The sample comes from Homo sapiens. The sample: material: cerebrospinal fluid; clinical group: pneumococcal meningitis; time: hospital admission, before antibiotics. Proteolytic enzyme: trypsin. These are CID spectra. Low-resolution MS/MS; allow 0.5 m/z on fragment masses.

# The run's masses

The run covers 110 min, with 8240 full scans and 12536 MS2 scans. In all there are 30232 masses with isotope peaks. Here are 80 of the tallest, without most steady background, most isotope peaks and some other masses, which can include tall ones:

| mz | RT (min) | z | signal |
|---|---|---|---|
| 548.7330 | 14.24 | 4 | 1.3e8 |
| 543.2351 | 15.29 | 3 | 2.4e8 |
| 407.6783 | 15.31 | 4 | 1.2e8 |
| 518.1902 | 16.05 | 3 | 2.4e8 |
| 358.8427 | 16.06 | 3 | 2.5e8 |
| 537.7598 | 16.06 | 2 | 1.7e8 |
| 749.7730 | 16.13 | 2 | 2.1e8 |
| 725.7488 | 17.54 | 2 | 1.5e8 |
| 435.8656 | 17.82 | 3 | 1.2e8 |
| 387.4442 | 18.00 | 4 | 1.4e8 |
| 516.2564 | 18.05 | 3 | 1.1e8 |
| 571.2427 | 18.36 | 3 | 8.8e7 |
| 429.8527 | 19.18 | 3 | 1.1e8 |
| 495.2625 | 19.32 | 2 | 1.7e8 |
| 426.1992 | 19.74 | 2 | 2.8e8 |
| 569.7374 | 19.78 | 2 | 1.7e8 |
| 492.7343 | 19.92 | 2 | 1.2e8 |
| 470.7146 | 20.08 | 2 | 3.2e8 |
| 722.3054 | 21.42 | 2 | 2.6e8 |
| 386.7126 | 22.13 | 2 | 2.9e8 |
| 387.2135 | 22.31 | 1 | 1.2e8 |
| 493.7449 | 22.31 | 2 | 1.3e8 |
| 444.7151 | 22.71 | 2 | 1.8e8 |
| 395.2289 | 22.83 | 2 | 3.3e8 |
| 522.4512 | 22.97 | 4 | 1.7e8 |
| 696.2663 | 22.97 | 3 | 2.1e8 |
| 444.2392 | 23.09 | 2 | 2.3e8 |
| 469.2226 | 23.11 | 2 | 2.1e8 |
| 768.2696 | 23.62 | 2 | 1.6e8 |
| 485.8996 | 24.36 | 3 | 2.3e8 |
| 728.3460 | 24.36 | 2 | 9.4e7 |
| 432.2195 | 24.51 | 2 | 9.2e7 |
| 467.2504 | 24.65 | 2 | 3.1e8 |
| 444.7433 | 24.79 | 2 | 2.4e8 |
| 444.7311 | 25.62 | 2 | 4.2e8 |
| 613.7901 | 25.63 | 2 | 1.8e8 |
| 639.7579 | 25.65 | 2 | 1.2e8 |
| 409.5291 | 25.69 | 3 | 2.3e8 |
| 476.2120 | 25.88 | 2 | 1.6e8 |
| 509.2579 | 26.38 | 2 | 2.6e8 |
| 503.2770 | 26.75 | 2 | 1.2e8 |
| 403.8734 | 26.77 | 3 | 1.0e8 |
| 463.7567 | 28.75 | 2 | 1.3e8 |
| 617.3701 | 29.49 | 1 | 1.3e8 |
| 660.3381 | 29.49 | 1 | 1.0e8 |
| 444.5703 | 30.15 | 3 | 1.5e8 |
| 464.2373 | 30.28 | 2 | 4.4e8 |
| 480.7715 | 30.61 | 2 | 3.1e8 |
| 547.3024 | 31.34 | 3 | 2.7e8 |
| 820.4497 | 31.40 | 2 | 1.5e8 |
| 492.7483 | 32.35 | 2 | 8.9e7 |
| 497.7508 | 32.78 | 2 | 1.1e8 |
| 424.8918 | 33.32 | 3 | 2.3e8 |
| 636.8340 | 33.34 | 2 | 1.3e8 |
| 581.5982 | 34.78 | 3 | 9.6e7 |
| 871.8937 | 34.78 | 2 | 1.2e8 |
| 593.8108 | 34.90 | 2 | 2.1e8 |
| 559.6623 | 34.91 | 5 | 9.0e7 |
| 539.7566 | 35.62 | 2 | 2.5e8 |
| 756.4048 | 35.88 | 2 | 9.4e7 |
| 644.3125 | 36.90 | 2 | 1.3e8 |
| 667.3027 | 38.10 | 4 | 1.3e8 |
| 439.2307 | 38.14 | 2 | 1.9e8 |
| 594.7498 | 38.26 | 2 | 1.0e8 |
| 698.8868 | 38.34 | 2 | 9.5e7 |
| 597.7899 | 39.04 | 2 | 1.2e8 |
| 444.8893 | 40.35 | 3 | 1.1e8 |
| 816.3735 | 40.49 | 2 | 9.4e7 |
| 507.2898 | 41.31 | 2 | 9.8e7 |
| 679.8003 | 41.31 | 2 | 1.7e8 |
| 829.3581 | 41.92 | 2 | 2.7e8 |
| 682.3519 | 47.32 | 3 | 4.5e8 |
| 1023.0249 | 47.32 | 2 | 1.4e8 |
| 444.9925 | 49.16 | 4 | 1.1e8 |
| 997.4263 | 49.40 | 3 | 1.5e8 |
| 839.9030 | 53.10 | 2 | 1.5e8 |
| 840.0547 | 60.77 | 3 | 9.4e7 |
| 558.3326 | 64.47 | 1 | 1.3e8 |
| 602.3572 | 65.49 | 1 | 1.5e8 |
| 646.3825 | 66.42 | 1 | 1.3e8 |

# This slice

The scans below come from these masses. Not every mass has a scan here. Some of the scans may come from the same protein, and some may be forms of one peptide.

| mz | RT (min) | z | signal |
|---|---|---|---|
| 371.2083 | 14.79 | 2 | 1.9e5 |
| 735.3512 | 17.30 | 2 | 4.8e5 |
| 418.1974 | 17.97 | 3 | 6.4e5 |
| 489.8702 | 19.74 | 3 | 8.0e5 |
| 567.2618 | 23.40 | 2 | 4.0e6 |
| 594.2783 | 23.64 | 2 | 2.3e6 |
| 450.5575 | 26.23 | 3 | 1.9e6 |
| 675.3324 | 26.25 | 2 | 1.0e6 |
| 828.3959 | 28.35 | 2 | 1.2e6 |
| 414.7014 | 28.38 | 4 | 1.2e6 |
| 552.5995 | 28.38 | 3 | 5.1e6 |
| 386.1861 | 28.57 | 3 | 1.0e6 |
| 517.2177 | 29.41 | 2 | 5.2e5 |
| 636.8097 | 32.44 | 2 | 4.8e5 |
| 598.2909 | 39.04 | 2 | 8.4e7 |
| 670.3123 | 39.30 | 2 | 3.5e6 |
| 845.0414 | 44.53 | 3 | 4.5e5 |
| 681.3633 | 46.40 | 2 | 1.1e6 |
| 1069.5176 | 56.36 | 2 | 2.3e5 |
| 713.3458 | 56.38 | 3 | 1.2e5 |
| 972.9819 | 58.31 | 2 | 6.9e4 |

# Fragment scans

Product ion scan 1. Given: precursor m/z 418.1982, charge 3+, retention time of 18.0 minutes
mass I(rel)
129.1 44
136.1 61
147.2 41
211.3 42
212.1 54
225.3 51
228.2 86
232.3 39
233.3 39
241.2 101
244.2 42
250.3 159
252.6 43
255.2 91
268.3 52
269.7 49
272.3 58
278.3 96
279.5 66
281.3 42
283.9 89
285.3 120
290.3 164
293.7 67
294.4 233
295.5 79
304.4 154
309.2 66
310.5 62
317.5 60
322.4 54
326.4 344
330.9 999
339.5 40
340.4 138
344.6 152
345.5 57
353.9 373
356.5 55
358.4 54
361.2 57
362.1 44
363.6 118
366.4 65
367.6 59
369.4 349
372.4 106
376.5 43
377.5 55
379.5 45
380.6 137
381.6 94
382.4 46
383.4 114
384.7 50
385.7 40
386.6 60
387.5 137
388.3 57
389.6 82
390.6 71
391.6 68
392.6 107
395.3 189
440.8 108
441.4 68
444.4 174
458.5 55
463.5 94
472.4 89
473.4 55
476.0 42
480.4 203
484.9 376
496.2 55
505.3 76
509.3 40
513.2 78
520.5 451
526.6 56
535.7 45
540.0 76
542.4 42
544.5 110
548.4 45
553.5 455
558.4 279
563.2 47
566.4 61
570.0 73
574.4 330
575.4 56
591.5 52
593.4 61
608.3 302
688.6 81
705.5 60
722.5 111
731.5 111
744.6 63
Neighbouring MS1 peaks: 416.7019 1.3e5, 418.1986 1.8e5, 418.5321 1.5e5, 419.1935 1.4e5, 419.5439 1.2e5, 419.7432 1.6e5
What each peak is: 147.2 (y1), 574.4 (y4), 344.6 (y5²⁺), 484.9 (y8²⁺), 553.5 (y9²⁺), 369.4 (y9³⁺), 285.3 (b2), 509.3 (b4), 255.2 (b4²⁺), 283.9 (b5²⁺), 340.4 (b6²⁺), 472.4 (b8²⁺), 136.1 (Imm-Y), 575.4 (y4 M+1)
Shortlist: {"FHSHGITYYK": "99%"}

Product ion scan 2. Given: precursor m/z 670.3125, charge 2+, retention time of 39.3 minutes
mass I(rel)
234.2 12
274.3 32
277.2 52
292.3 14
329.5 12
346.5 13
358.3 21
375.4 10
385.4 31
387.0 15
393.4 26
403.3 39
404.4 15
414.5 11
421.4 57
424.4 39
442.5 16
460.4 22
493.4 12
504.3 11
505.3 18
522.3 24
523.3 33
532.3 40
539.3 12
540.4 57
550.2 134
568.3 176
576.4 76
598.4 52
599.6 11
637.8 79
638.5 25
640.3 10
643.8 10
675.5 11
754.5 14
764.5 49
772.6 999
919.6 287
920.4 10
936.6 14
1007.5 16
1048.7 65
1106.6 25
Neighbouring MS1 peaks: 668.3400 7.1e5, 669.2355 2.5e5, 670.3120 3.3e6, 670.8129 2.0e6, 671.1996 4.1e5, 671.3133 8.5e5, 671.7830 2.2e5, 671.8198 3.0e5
What each peak is: 234.2 (y2), 576.4 (y6), 772.6 (y8), 919.6 (y9), 460.4 (y9²⁺), 1048.7 (y10), 598.4 (y11²⁺), 421.4 (b4), 568.3 (b5), 764.5 (b7), 1007.5 (b10), 1106.6 (b11), 274.3 (b3-H2O), 403.3 (b4-H2O), 550.2 (b5-H2O), 393.4 (a4), 540.4 (a5), 920.4 (y9 M+1)
Shortlist: {"GSFEFPVGDAVSK": "99%"}

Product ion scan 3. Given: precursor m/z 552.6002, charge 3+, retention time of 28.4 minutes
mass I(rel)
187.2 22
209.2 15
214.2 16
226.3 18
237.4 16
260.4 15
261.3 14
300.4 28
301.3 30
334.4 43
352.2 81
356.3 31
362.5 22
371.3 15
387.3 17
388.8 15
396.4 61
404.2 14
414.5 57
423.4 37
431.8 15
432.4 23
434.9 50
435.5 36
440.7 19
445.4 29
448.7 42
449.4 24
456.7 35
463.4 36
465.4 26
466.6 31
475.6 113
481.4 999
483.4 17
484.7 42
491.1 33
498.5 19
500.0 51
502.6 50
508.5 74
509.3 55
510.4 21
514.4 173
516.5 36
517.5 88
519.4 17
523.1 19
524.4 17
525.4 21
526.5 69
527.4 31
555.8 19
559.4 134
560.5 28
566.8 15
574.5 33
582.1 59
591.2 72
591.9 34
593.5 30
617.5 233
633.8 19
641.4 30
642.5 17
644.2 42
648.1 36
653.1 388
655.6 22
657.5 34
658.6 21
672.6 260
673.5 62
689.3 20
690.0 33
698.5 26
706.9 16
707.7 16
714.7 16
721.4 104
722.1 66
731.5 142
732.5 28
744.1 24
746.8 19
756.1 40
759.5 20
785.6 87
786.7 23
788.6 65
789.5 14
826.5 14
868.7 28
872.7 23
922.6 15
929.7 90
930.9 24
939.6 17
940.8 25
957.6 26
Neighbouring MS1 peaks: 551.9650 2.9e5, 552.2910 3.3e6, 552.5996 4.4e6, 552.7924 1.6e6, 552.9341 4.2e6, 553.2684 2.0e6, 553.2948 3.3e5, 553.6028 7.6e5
What each peak is: 362.5 (y3), 475.6 (y4), 731.5 (y7), 868.7 (y8), 617.5 (y11²⁺), 653.1 (y12²⁺), 721.4 (y13²⁺), 481.4 (y13³⁺), 514.4 (y14³⁺), 352.2 (b3), 423.4 (b4), 641.4 (b6), 788.6 (b7), 732.5 (y7 M+1), 789.5 (b7 M+1)
Shortlist: {"DVHAAFFHGQALTNK": "99%"}

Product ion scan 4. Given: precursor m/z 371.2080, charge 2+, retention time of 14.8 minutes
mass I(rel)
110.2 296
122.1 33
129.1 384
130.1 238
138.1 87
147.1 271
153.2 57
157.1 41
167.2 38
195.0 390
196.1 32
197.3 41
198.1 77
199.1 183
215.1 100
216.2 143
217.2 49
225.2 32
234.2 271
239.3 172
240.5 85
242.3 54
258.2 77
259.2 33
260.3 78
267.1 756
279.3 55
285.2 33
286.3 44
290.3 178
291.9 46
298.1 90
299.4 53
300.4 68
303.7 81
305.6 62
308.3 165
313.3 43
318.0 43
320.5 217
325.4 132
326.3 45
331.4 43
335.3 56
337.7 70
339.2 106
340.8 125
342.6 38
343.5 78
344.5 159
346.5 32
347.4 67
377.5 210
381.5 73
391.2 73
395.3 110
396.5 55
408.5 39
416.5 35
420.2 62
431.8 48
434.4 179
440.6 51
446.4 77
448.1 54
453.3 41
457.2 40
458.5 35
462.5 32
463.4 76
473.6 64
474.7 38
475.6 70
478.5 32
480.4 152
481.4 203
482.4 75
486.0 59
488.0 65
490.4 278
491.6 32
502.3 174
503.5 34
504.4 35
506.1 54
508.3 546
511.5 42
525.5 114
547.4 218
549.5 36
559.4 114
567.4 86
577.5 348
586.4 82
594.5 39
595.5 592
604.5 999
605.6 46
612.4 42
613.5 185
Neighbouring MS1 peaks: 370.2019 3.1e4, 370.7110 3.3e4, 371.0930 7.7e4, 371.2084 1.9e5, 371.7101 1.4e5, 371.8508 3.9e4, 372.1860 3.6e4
What each peak is: 147.1 (y1), 234.2 (y2), 347.4 (y3), 434.4 (y4), 547.4 (y5), 604.5 (y6), 195.0 (b2), 308.3 (b3), 395.3 (b4), 508.3 (b5), 595.5 (b6), 129.1 (y1-H2O), 586.4 (y6-H2O), 290.3 (b3-H2O), 490.4 (b5-H2O), 167.2 (a2), 491.6 (b5-H2O M+1), 605.6 (y6 M+1)
Shortlist: {"HGLSLSK": "99%"}

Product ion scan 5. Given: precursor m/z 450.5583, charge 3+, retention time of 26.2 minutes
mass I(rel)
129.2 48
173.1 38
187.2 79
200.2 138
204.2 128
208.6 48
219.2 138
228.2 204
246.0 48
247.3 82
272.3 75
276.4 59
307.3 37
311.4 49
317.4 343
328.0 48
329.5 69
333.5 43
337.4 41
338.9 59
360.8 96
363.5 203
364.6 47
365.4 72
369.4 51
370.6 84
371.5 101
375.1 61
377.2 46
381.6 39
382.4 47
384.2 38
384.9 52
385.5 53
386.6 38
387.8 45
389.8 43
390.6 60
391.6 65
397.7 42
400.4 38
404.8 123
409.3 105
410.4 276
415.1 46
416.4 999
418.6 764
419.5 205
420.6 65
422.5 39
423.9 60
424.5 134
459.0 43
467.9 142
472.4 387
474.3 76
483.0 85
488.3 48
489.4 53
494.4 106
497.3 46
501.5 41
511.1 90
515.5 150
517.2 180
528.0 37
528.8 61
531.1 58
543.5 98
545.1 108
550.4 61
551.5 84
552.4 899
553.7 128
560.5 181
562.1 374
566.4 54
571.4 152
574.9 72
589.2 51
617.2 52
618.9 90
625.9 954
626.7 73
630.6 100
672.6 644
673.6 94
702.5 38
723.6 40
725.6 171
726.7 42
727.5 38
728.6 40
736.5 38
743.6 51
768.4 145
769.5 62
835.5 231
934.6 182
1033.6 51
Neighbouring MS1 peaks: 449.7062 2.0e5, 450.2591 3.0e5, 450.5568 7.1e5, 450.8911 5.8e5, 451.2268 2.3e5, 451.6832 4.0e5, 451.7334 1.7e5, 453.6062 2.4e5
What each peak is: 204.2 (y2), 317.4 (y3), 416.4 (y4), 515.5 (y5), 630.6 (y6), 552.4 (y10²⁺), 625.9 (y11²⁺), 247.3 (b2), 360.8 (b6²⁺), 835.5 (b7), 418.6 (b7²⁺), 934.6 (b8), 467.9 (b8²⁺), 1033.6 (b9), 129.2 (y1-H2O), 187.2 (y2-NH3), 543.5 (y10-H2O²⁺), 472.4 (b4-H2O), 409.3 (b7-H2O²⁺), 219.2 (a2)
Shortlist: {"VFKDDDDVVIGK": "99%"}

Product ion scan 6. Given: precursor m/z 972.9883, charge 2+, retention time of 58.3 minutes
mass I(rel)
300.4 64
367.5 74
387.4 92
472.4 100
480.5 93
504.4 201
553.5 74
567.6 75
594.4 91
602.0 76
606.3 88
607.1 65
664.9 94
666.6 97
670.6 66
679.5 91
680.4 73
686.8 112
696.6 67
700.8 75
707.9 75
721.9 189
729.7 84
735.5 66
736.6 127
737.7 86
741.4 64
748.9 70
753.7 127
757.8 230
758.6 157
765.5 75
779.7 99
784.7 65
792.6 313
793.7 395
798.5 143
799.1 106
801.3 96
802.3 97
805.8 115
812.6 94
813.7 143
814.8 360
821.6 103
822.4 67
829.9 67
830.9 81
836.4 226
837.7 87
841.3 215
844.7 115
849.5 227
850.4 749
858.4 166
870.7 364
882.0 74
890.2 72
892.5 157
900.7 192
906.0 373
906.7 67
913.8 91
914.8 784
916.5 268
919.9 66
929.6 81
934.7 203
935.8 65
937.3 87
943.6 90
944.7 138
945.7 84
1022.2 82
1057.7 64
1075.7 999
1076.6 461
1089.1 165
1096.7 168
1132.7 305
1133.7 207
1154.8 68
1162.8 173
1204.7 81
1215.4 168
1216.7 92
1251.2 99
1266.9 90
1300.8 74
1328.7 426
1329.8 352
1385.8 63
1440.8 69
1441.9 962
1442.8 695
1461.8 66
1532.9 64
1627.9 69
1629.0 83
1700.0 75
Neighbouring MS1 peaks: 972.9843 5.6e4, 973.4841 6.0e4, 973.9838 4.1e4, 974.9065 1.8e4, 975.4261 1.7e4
What each peak is: 504.4 (y4), 813.7 (y7), 870.7 (y8), 1096.7 (y10), 1266.9 (y12), 1532.9 (y14), 679.5 (b6), 792.6 (b7), 849.5 (b8), 1075.7 (b10), 1132.7 (b11), 1328.7 (b13), 1441.9 (b14), 1627.9 (b15), 814.8 (b15²⁺), 850.4 (b16²⁺), 914.8 (b17²⁺), 300.4 (y3-H2O), 1385.8 (y13-H2O), 1057.7 (b10-H2O), 1300.8 (a13), 944.7 (y17²⁺ or b9-H2O), 1076.6 (b10 M+1), 1133.7 (b11 M+1), 1329.8 (b13 M+1), 1442.8 (b14 M+1), 1629.0 (b15 M+1)
Shortlist: {"GPEEEHLGILGPVIWAEV": "90%"}

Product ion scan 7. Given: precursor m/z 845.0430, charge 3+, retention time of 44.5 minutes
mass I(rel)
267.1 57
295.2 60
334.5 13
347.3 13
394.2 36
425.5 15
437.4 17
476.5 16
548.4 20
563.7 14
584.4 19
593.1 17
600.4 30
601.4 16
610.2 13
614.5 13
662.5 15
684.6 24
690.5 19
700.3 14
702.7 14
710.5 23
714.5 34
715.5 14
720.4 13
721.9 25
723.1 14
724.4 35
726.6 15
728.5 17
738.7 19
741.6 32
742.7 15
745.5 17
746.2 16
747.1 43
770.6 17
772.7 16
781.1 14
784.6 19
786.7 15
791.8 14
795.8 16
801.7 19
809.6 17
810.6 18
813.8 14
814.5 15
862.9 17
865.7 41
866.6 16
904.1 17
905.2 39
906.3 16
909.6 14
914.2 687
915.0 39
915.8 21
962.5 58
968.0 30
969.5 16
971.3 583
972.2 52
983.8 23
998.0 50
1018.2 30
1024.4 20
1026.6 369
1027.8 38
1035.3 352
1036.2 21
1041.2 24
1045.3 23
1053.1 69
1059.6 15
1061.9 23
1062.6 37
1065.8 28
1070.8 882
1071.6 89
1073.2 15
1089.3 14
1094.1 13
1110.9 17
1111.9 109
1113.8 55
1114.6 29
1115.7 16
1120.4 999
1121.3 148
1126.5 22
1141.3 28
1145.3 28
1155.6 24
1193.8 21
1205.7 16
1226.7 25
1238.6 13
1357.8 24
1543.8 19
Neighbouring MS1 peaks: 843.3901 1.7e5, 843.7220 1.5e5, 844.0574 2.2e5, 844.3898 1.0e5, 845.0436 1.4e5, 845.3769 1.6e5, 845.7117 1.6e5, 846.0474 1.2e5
What each peak is: 1026.6 (y8), 1113.8 (y9), 1226.7 (y10), 1357.8 (y11), 865.7 (y14²⁺), 914.2 (y15²⁺), 971.3 (y16²⁺), 1035.3 (y17²⁺), 1070.8 (y18²⁺), 1120.4 (y19²⁺), 295.2 (b2), 394.2 (b3), 1111.9 (y19-NH3²⁺), 267.1 (a2), 1027.8 (y8 M+1), 1114.6 (y9 M+1)
Shortlist: {"YMVAQNPGEWMLSC[+57.0215]QNLNHLK": "99%"}

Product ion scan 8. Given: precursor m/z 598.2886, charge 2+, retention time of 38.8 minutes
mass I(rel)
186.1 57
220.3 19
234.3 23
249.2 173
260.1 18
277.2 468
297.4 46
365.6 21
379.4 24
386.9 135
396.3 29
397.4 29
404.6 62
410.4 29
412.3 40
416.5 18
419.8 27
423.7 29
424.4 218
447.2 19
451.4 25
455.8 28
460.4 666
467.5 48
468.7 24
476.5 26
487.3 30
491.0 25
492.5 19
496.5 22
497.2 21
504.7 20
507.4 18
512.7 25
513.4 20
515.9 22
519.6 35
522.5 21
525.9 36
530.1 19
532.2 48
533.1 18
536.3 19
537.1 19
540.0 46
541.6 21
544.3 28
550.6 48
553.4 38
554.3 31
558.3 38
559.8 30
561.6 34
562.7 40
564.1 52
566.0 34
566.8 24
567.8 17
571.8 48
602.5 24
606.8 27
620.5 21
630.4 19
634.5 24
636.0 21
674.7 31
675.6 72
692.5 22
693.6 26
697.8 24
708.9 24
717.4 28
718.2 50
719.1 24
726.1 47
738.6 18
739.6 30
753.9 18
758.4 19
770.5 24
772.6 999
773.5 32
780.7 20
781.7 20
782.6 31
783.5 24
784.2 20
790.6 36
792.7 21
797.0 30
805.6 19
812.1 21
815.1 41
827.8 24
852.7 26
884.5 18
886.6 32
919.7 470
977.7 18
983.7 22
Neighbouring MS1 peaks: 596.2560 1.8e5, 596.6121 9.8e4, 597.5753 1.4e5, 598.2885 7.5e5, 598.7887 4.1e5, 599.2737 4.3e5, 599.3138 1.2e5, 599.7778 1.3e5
Against scan 2, this peptide measures about 144.05 Da lighter. Recurring here: that scan's y2, y8, y9 and y9²⁺. Shifted by that mass: scan 2's b4 to 277.2 (b2 here), b5 to 424.4 (b3 here), b7 to 620.5 (b5 here).
What each peak is: 234.3 (y2), 675.6 (y7), 772.6 (y8), 386.9 (y8²⁺), 919.7 (y9), 460.4 (y9²⁺), 277.2 (b2), 424.4 (b3), 620.5 (b5), 602.5 (b5-H2O), 249.2 (a2), 396.3 (a3), 773.5 (y8 M+1)
Shortlist: {"FEFPVGDAVSK": "98%"}

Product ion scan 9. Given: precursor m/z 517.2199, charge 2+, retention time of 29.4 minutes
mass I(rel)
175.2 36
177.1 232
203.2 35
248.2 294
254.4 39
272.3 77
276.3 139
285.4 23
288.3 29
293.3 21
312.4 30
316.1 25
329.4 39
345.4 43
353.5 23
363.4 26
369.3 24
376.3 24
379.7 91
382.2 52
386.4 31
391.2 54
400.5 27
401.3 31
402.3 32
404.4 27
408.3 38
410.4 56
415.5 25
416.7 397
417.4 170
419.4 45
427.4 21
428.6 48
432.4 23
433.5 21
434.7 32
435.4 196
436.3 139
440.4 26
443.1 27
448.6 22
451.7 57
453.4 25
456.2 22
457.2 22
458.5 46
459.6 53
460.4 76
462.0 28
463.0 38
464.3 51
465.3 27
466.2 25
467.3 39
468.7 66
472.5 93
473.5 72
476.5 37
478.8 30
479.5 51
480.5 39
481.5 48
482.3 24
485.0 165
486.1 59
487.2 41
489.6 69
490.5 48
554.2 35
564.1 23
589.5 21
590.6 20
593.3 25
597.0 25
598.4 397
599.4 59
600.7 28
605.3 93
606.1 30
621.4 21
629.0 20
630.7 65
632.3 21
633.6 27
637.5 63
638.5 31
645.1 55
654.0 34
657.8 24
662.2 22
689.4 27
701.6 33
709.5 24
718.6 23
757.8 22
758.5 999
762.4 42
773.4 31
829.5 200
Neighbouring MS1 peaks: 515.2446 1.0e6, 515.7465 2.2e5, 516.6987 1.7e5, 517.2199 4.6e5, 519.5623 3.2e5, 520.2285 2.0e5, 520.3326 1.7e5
What each peak is: 175.2 (y1), 272.3 (y2), 435.4 (y3), 598.4 (y4), 758.5 (y5), 379.7 (y5²⁺), 829.5 (y6), 276.3 (b2), 436.3 (b3), 762.4 (b5), 417.4 (y3-H2O), 177.1 (a1), 248.2 (a2), 408.3 (a3)
Shortlist: {"[+57.0215]-FAC[+57.0215]YYPR": "90%"}

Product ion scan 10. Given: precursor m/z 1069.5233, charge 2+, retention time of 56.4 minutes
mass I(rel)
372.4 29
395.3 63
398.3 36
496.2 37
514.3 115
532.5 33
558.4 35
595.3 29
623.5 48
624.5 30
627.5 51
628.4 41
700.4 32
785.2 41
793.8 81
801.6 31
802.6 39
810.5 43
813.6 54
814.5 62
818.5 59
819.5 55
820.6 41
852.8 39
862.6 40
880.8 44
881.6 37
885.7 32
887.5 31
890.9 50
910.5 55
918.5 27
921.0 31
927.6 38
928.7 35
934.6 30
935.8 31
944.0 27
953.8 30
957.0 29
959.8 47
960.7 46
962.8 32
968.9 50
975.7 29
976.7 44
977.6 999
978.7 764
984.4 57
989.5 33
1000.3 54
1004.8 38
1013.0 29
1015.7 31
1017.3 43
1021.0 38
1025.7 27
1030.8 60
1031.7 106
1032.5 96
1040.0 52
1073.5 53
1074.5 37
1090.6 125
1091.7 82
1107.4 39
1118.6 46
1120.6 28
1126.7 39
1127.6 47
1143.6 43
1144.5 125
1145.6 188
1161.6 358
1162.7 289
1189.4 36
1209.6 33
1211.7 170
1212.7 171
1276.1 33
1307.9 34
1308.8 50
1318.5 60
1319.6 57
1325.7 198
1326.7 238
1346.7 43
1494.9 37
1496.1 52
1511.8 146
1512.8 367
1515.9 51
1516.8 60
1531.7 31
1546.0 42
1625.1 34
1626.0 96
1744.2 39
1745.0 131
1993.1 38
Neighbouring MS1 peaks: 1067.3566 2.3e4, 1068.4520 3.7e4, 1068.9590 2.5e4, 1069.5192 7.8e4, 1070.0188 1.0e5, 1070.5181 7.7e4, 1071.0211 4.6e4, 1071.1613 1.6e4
What each peak is: 395.3 (y3), 623.5 (y5), 977.6 (y9), 1211.7 (y11), 1325.7 (y12), 1511.8 (y13), 1625.1 (y14), 514.3 (b5), 627.5 (b6), 927.6 (b8), 1090.6 (b9), 1161.6 (b10), 1515.9 (b14), 862.6 (y8-H2O), 1031.7 (y10-NH3), 1308.8 (y12-NH3), 1494.9 (y13-NH3), 910.5 (b8-NH3), 1143.6 (b10-H2O), 1144.5 (b10-NH3), 978.7 (y9 M+1), 1091.7 (b9 M+1), 1162.7 (b10 M+1), 1516.8 (b14 M+1)
Shortlist: {"AAEEIIWNYAPSGIDIFTK": "90%"}

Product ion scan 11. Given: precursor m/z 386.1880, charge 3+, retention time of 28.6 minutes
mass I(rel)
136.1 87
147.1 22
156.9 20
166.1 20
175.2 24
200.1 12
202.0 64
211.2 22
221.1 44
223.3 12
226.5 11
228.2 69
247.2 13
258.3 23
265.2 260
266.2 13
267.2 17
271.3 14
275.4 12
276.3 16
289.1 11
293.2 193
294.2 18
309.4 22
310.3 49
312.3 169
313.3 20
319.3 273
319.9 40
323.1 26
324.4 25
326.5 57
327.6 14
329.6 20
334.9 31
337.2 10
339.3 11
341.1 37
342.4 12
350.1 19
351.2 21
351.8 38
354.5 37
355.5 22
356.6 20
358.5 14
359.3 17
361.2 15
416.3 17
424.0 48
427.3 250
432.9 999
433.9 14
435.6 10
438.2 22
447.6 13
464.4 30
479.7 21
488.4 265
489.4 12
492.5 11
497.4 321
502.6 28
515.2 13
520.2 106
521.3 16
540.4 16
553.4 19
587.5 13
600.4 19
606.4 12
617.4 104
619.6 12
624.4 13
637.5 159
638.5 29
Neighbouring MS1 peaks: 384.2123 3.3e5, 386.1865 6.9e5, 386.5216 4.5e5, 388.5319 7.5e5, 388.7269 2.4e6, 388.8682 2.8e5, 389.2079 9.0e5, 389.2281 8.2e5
What each peak is: 175.2 (y1), 312.3 (y2), 427.3 (y3), 637.5 (y5), 319.3 (y5²⁺), 432.9 (y7²⁺), 497.4 (y8²⁺), 293.2 (b2), 520.2 (b4), 617.4 (b5), 309.4 (b5²⁺), 488.4 (y8-H2O²⁺), 265.2 (a2), 136.1 (Imm-Y), 521.3 (b4 M+1), 638.5 (y5 M+1)
Shortlist: {"YELNPLDHR": "99%"}

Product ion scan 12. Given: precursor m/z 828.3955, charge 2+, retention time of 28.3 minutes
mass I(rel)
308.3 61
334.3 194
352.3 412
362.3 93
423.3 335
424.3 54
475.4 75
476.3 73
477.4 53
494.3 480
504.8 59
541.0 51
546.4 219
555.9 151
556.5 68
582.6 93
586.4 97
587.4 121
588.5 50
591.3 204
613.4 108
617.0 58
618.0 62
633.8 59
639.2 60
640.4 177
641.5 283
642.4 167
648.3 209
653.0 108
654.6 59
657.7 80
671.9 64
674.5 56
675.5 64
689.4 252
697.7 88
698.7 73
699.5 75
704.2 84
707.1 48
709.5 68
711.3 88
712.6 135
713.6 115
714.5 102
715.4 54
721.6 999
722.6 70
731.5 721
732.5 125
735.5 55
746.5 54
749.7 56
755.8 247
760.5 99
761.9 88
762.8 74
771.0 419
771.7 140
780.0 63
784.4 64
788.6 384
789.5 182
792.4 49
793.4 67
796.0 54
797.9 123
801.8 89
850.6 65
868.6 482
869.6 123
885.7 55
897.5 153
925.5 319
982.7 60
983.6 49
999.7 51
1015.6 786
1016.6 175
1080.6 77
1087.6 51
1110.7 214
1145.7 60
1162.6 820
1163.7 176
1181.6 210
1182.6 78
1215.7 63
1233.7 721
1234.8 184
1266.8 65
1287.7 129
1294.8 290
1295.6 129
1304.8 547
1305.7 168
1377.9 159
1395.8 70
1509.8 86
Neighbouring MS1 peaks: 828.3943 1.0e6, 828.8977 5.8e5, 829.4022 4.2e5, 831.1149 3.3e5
Same neutral mass as scan 3, at another charge and at about the same time. Recurring here: that scan's b6, b7, y3, y4, y7, y8, y12²⁺ and y13²⁺.
What each peak is: 362.3 (y3), 475.4 (y4), 546.4 (y5), 674.5 (y6), 731.5 (y7), 868.6 (y8), 1015.6 (y9), 1162.6 (y10), 1233.7 (y11), 1304.8 (y12), 653.0 (y12²⁺), 721.6 (y13²⁺), 771.0 (y14²⁺), 352.3 (b3), 423.3 (b4), 494.3 (b5), 641.5 (b6), 788.6 (b7), 925.5 (b8), 982.7 (b9), 1110.7 (b10), 555.9 (b10²⁺), 1181.6 (b11), 1294.8 (b12), 1395.8 (b13), 1509.8 (b14), 850.6 (y8-H2O), 1145.7 (y10-NH3), 1215.7 (y11-H2O), 1287.7 (y12-NH3), 712.6 (y13-H2O²⁺), 334.3 (b3-H2O), 613.4 (a6), 760.5 (a7), 897.5 (a8), 424.3 (b4 M+1), 732.5 (y7 M+1), 789.5 (b7 M+1), 869.6 (y8 M+1), 1016.6 (y9 M+1), 1163.7 (y10 M+1), 1182.6 (b11 M+1), 1234.8 (y11 M+1), 1295.6 (b12 M+1), 1305.7 (y12 M+1)
Shortlist: {"DVHAAFFHGQALTNK": "99%"}

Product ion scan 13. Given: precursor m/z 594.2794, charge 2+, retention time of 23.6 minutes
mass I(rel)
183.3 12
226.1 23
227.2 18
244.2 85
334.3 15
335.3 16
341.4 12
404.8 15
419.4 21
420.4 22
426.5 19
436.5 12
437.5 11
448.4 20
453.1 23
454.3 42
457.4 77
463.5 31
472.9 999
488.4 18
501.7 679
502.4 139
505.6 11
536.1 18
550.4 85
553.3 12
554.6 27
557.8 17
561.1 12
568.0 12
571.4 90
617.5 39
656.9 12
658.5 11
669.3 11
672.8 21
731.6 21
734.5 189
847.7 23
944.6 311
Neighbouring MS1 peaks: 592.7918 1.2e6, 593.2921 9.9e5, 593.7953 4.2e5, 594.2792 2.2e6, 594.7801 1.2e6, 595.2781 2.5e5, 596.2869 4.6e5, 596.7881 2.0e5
What each peak is: 457.4 (y4), 571.4 (y5), 734.5 (y6), 847.7 (y7), 944.6 (y8), 472.9 (y8²⁺), 244.2 (b2), 454.3 (b4), 617.5 (b5), 731.6 (b6), 554.6 (y5-NH3), 226.1 (b2-H2O)
Shortlist: {"DQPIYNPGQR": "99%"}

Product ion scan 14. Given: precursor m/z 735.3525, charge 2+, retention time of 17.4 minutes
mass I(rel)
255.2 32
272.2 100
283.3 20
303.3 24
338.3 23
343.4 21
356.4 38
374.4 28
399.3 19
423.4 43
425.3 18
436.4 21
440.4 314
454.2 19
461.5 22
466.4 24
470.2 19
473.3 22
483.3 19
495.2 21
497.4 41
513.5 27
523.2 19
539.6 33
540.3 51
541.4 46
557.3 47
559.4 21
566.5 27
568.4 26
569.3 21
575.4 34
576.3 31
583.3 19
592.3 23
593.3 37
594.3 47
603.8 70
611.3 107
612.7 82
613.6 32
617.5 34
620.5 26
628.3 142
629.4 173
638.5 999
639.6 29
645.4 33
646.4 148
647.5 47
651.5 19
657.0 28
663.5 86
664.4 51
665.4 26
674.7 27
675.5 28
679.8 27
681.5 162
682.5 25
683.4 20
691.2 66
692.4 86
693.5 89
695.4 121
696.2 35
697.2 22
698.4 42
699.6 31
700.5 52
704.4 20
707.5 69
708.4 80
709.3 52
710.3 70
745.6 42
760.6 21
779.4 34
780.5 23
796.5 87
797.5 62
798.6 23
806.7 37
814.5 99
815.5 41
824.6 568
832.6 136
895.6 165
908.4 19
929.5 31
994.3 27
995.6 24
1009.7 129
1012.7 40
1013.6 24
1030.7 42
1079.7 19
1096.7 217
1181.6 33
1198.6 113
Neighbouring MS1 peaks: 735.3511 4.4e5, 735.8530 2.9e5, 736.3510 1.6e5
What each peak is: 272.2 (y2), 343.4 (y3), 440.4 (y4), 541.4 (y5), 638.5 (y6), 824.6 (y8), 895.6 (y9), 1009.7 (y10), 1096.7 (y11), 374.4 (b4), 575.4 (b6), 646.4 (b7), 832.6 (b9), 929.5 (b10), 1030.7 (b11), 1198.6 (b13), 255.2 (y2-NH3), 423.4 (y4-NH3), 620.5 (y6-H2O), 707.5 (y7-H2O), 708.4 (y7-NH3), 557.3 (b6-H2O), 629.4 (b7-NH3), 814.5 (b9-H2O), 1012.7 (b11-H2O), 1181.6 (b13-NH3), 639.6 (y6 M+1), 647.5 (b7 M+1)
Shortlist: {"TGSQSNAVSPTPAPR": "99%"}

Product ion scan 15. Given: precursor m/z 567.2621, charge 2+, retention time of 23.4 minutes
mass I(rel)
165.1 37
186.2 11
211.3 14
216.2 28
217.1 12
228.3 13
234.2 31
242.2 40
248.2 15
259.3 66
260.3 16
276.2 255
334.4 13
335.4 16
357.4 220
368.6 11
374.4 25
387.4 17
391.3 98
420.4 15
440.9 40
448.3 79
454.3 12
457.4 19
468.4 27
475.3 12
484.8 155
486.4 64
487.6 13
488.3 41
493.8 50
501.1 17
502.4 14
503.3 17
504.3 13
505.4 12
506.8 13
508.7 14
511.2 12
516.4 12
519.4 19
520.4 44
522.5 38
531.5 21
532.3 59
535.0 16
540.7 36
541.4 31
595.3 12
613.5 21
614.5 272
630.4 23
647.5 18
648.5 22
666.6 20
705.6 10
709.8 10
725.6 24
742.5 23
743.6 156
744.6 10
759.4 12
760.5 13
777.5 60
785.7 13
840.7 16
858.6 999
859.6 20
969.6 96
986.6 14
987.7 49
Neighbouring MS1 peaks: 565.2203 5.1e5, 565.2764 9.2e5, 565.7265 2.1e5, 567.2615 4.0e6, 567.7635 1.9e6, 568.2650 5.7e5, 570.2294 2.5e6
What each peak is: 357.4 (y3), 486.4 (y4), 614.5 (y6), 743.6 (y7), 858.6 (y8), 276.2 (b2), 391.3 (b3), 520.4 (b4), 648.5 (b6), 777.5 (b7), 987.7 (b9), 468.4 (y4-H2O), 725.6 (y7-H2O), 484.8 (y9-H2O²⁺), 259.3 (b2-NH3), 374.4 (b3-NH3), 630.4 (b6-H2O), 969.6 (b9-H2O or y9-NH3), 487.6 (y4 M+1), 744.6 (y7 M+1), 859.6 (y8 M+1)
Shortlist: {"FQDEGAEPLK": "99%"}

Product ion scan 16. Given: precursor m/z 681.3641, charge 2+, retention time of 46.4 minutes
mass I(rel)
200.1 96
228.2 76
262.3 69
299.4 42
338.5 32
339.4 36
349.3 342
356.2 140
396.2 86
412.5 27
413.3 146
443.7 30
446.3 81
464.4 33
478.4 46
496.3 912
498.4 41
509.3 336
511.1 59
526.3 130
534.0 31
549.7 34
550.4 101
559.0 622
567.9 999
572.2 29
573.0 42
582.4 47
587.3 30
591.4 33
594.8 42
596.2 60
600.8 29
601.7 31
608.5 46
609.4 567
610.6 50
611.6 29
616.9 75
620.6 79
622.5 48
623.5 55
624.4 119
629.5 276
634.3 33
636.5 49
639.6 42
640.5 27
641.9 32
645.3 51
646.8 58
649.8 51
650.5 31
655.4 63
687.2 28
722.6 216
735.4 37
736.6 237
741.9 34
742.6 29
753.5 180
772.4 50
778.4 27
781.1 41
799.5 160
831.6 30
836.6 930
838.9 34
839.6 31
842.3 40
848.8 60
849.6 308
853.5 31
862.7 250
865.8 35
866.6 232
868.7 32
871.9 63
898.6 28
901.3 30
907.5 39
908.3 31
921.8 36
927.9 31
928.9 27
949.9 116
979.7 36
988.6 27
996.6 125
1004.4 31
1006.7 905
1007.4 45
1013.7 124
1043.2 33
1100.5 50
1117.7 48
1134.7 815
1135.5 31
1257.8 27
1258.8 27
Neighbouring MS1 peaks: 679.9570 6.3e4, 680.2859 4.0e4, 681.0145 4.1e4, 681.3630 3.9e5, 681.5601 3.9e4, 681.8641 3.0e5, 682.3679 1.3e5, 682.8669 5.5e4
What each peak is: 262.3 (y2), 349.3 (y3), 496.3 (y4), 609.4 (y5), 722.6 (y6), 836.6 (y7), 1006.7 (y9), 1134.7 (y10), 567.9 (y10²⁺), 624.4 (y11²⁺), 228.2 (b2), 356.2 (b3), 413.3 (b4), 526.3 (b5), 753.5 (b7), 866.6 (b8), 1013.7 (b9), 478.4 (y4-H2O), 591.4 (y5-H2O), 988.6 (y9-H2O), 1117.7 (y10-NH3), 559.0 (y10-H2O²⁺), 396.2 (b4-NH3), 509.3 (b5-NH3), 623.5 (b6-NH3), 736.6 (b7-NH3), 996.6 (b9-NH3), 200.1 (a2), 498.4 (a5), 610.6 (y5 M+1), 1135.5 (y10 M+1)
Shortlist: {"NIQGINLLFSSR": "99%"}

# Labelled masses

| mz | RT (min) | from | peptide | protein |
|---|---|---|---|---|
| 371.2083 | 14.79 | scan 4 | HGLSLSK | C4B (or a close relative) |
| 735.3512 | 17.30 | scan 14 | TGSQSNAVSPTPAPR | C4B (or a close relative) |
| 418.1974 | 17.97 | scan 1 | FHSHGITYYK | CP |
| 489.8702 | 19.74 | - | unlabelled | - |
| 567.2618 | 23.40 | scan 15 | FQDEGAEPLK | C4B (or a close relative) |
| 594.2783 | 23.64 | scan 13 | DQPIYNPGQR | C4B (or a close relative) |
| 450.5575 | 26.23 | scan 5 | VFKDDDDVVIGK | ARPC2 |
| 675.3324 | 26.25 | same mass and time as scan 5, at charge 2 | VFKDDDDVVIGK | ARPC2 |
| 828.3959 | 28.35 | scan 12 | DVHAAFFHGQALTNK | CP |
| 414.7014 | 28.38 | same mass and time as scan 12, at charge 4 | DVHAAFFHGQALTNK | CP |
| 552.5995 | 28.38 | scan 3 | DVHAAFFHGQALTNK | CP |
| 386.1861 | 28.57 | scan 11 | YELNPLDHR | C4B (or a close relative) |
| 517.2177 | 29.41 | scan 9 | [+57.0215]-FAC[+57.0215]YYPR | C4B (or a close relative) |
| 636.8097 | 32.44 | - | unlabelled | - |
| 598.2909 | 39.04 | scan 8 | FEFPVGDAVSK | C4B (or a close relative) |
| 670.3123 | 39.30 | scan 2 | GSFEFPVGDAVSK | C4B (or a close relative) |
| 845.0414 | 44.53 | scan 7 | YMVAQNPGEWMLSC[+57.0215]QNLNHLK | CP |
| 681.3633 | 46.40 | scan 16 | NIQGINLLFSSR | C4B (or a close relative) |
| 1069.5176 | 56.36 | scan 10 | AAEEIIWNYAPSGIDIFTK | CP |
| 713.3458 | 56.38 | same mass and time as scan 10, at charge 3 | AAEEIIWNYAPSGIDIFTK | CP |
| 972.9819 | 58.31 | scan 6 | GPEEEHLGILGPVIWAEV | CP |

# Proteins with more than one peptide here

- Scans 1, 3, 6, 7, 10 and 12: 5 peptides of Ceruloplasmin (CP, P00450). These scans cover residues 119-128, 293-307, 325-345, 377-395 and 440-457 of its 1065 residues.
- Scans 2, 4, 8, 9, 11, 13, 14, 15 and 16: 9 peptides of Complement C4-B (C4B, P0C0L5). These scans cover residues 126-137, 146-155, 809-815, 917-929, 946-954, 1156-1165, 1234-1248 and 1616-1622 of its 1744 residues. Each could also come from a close relative.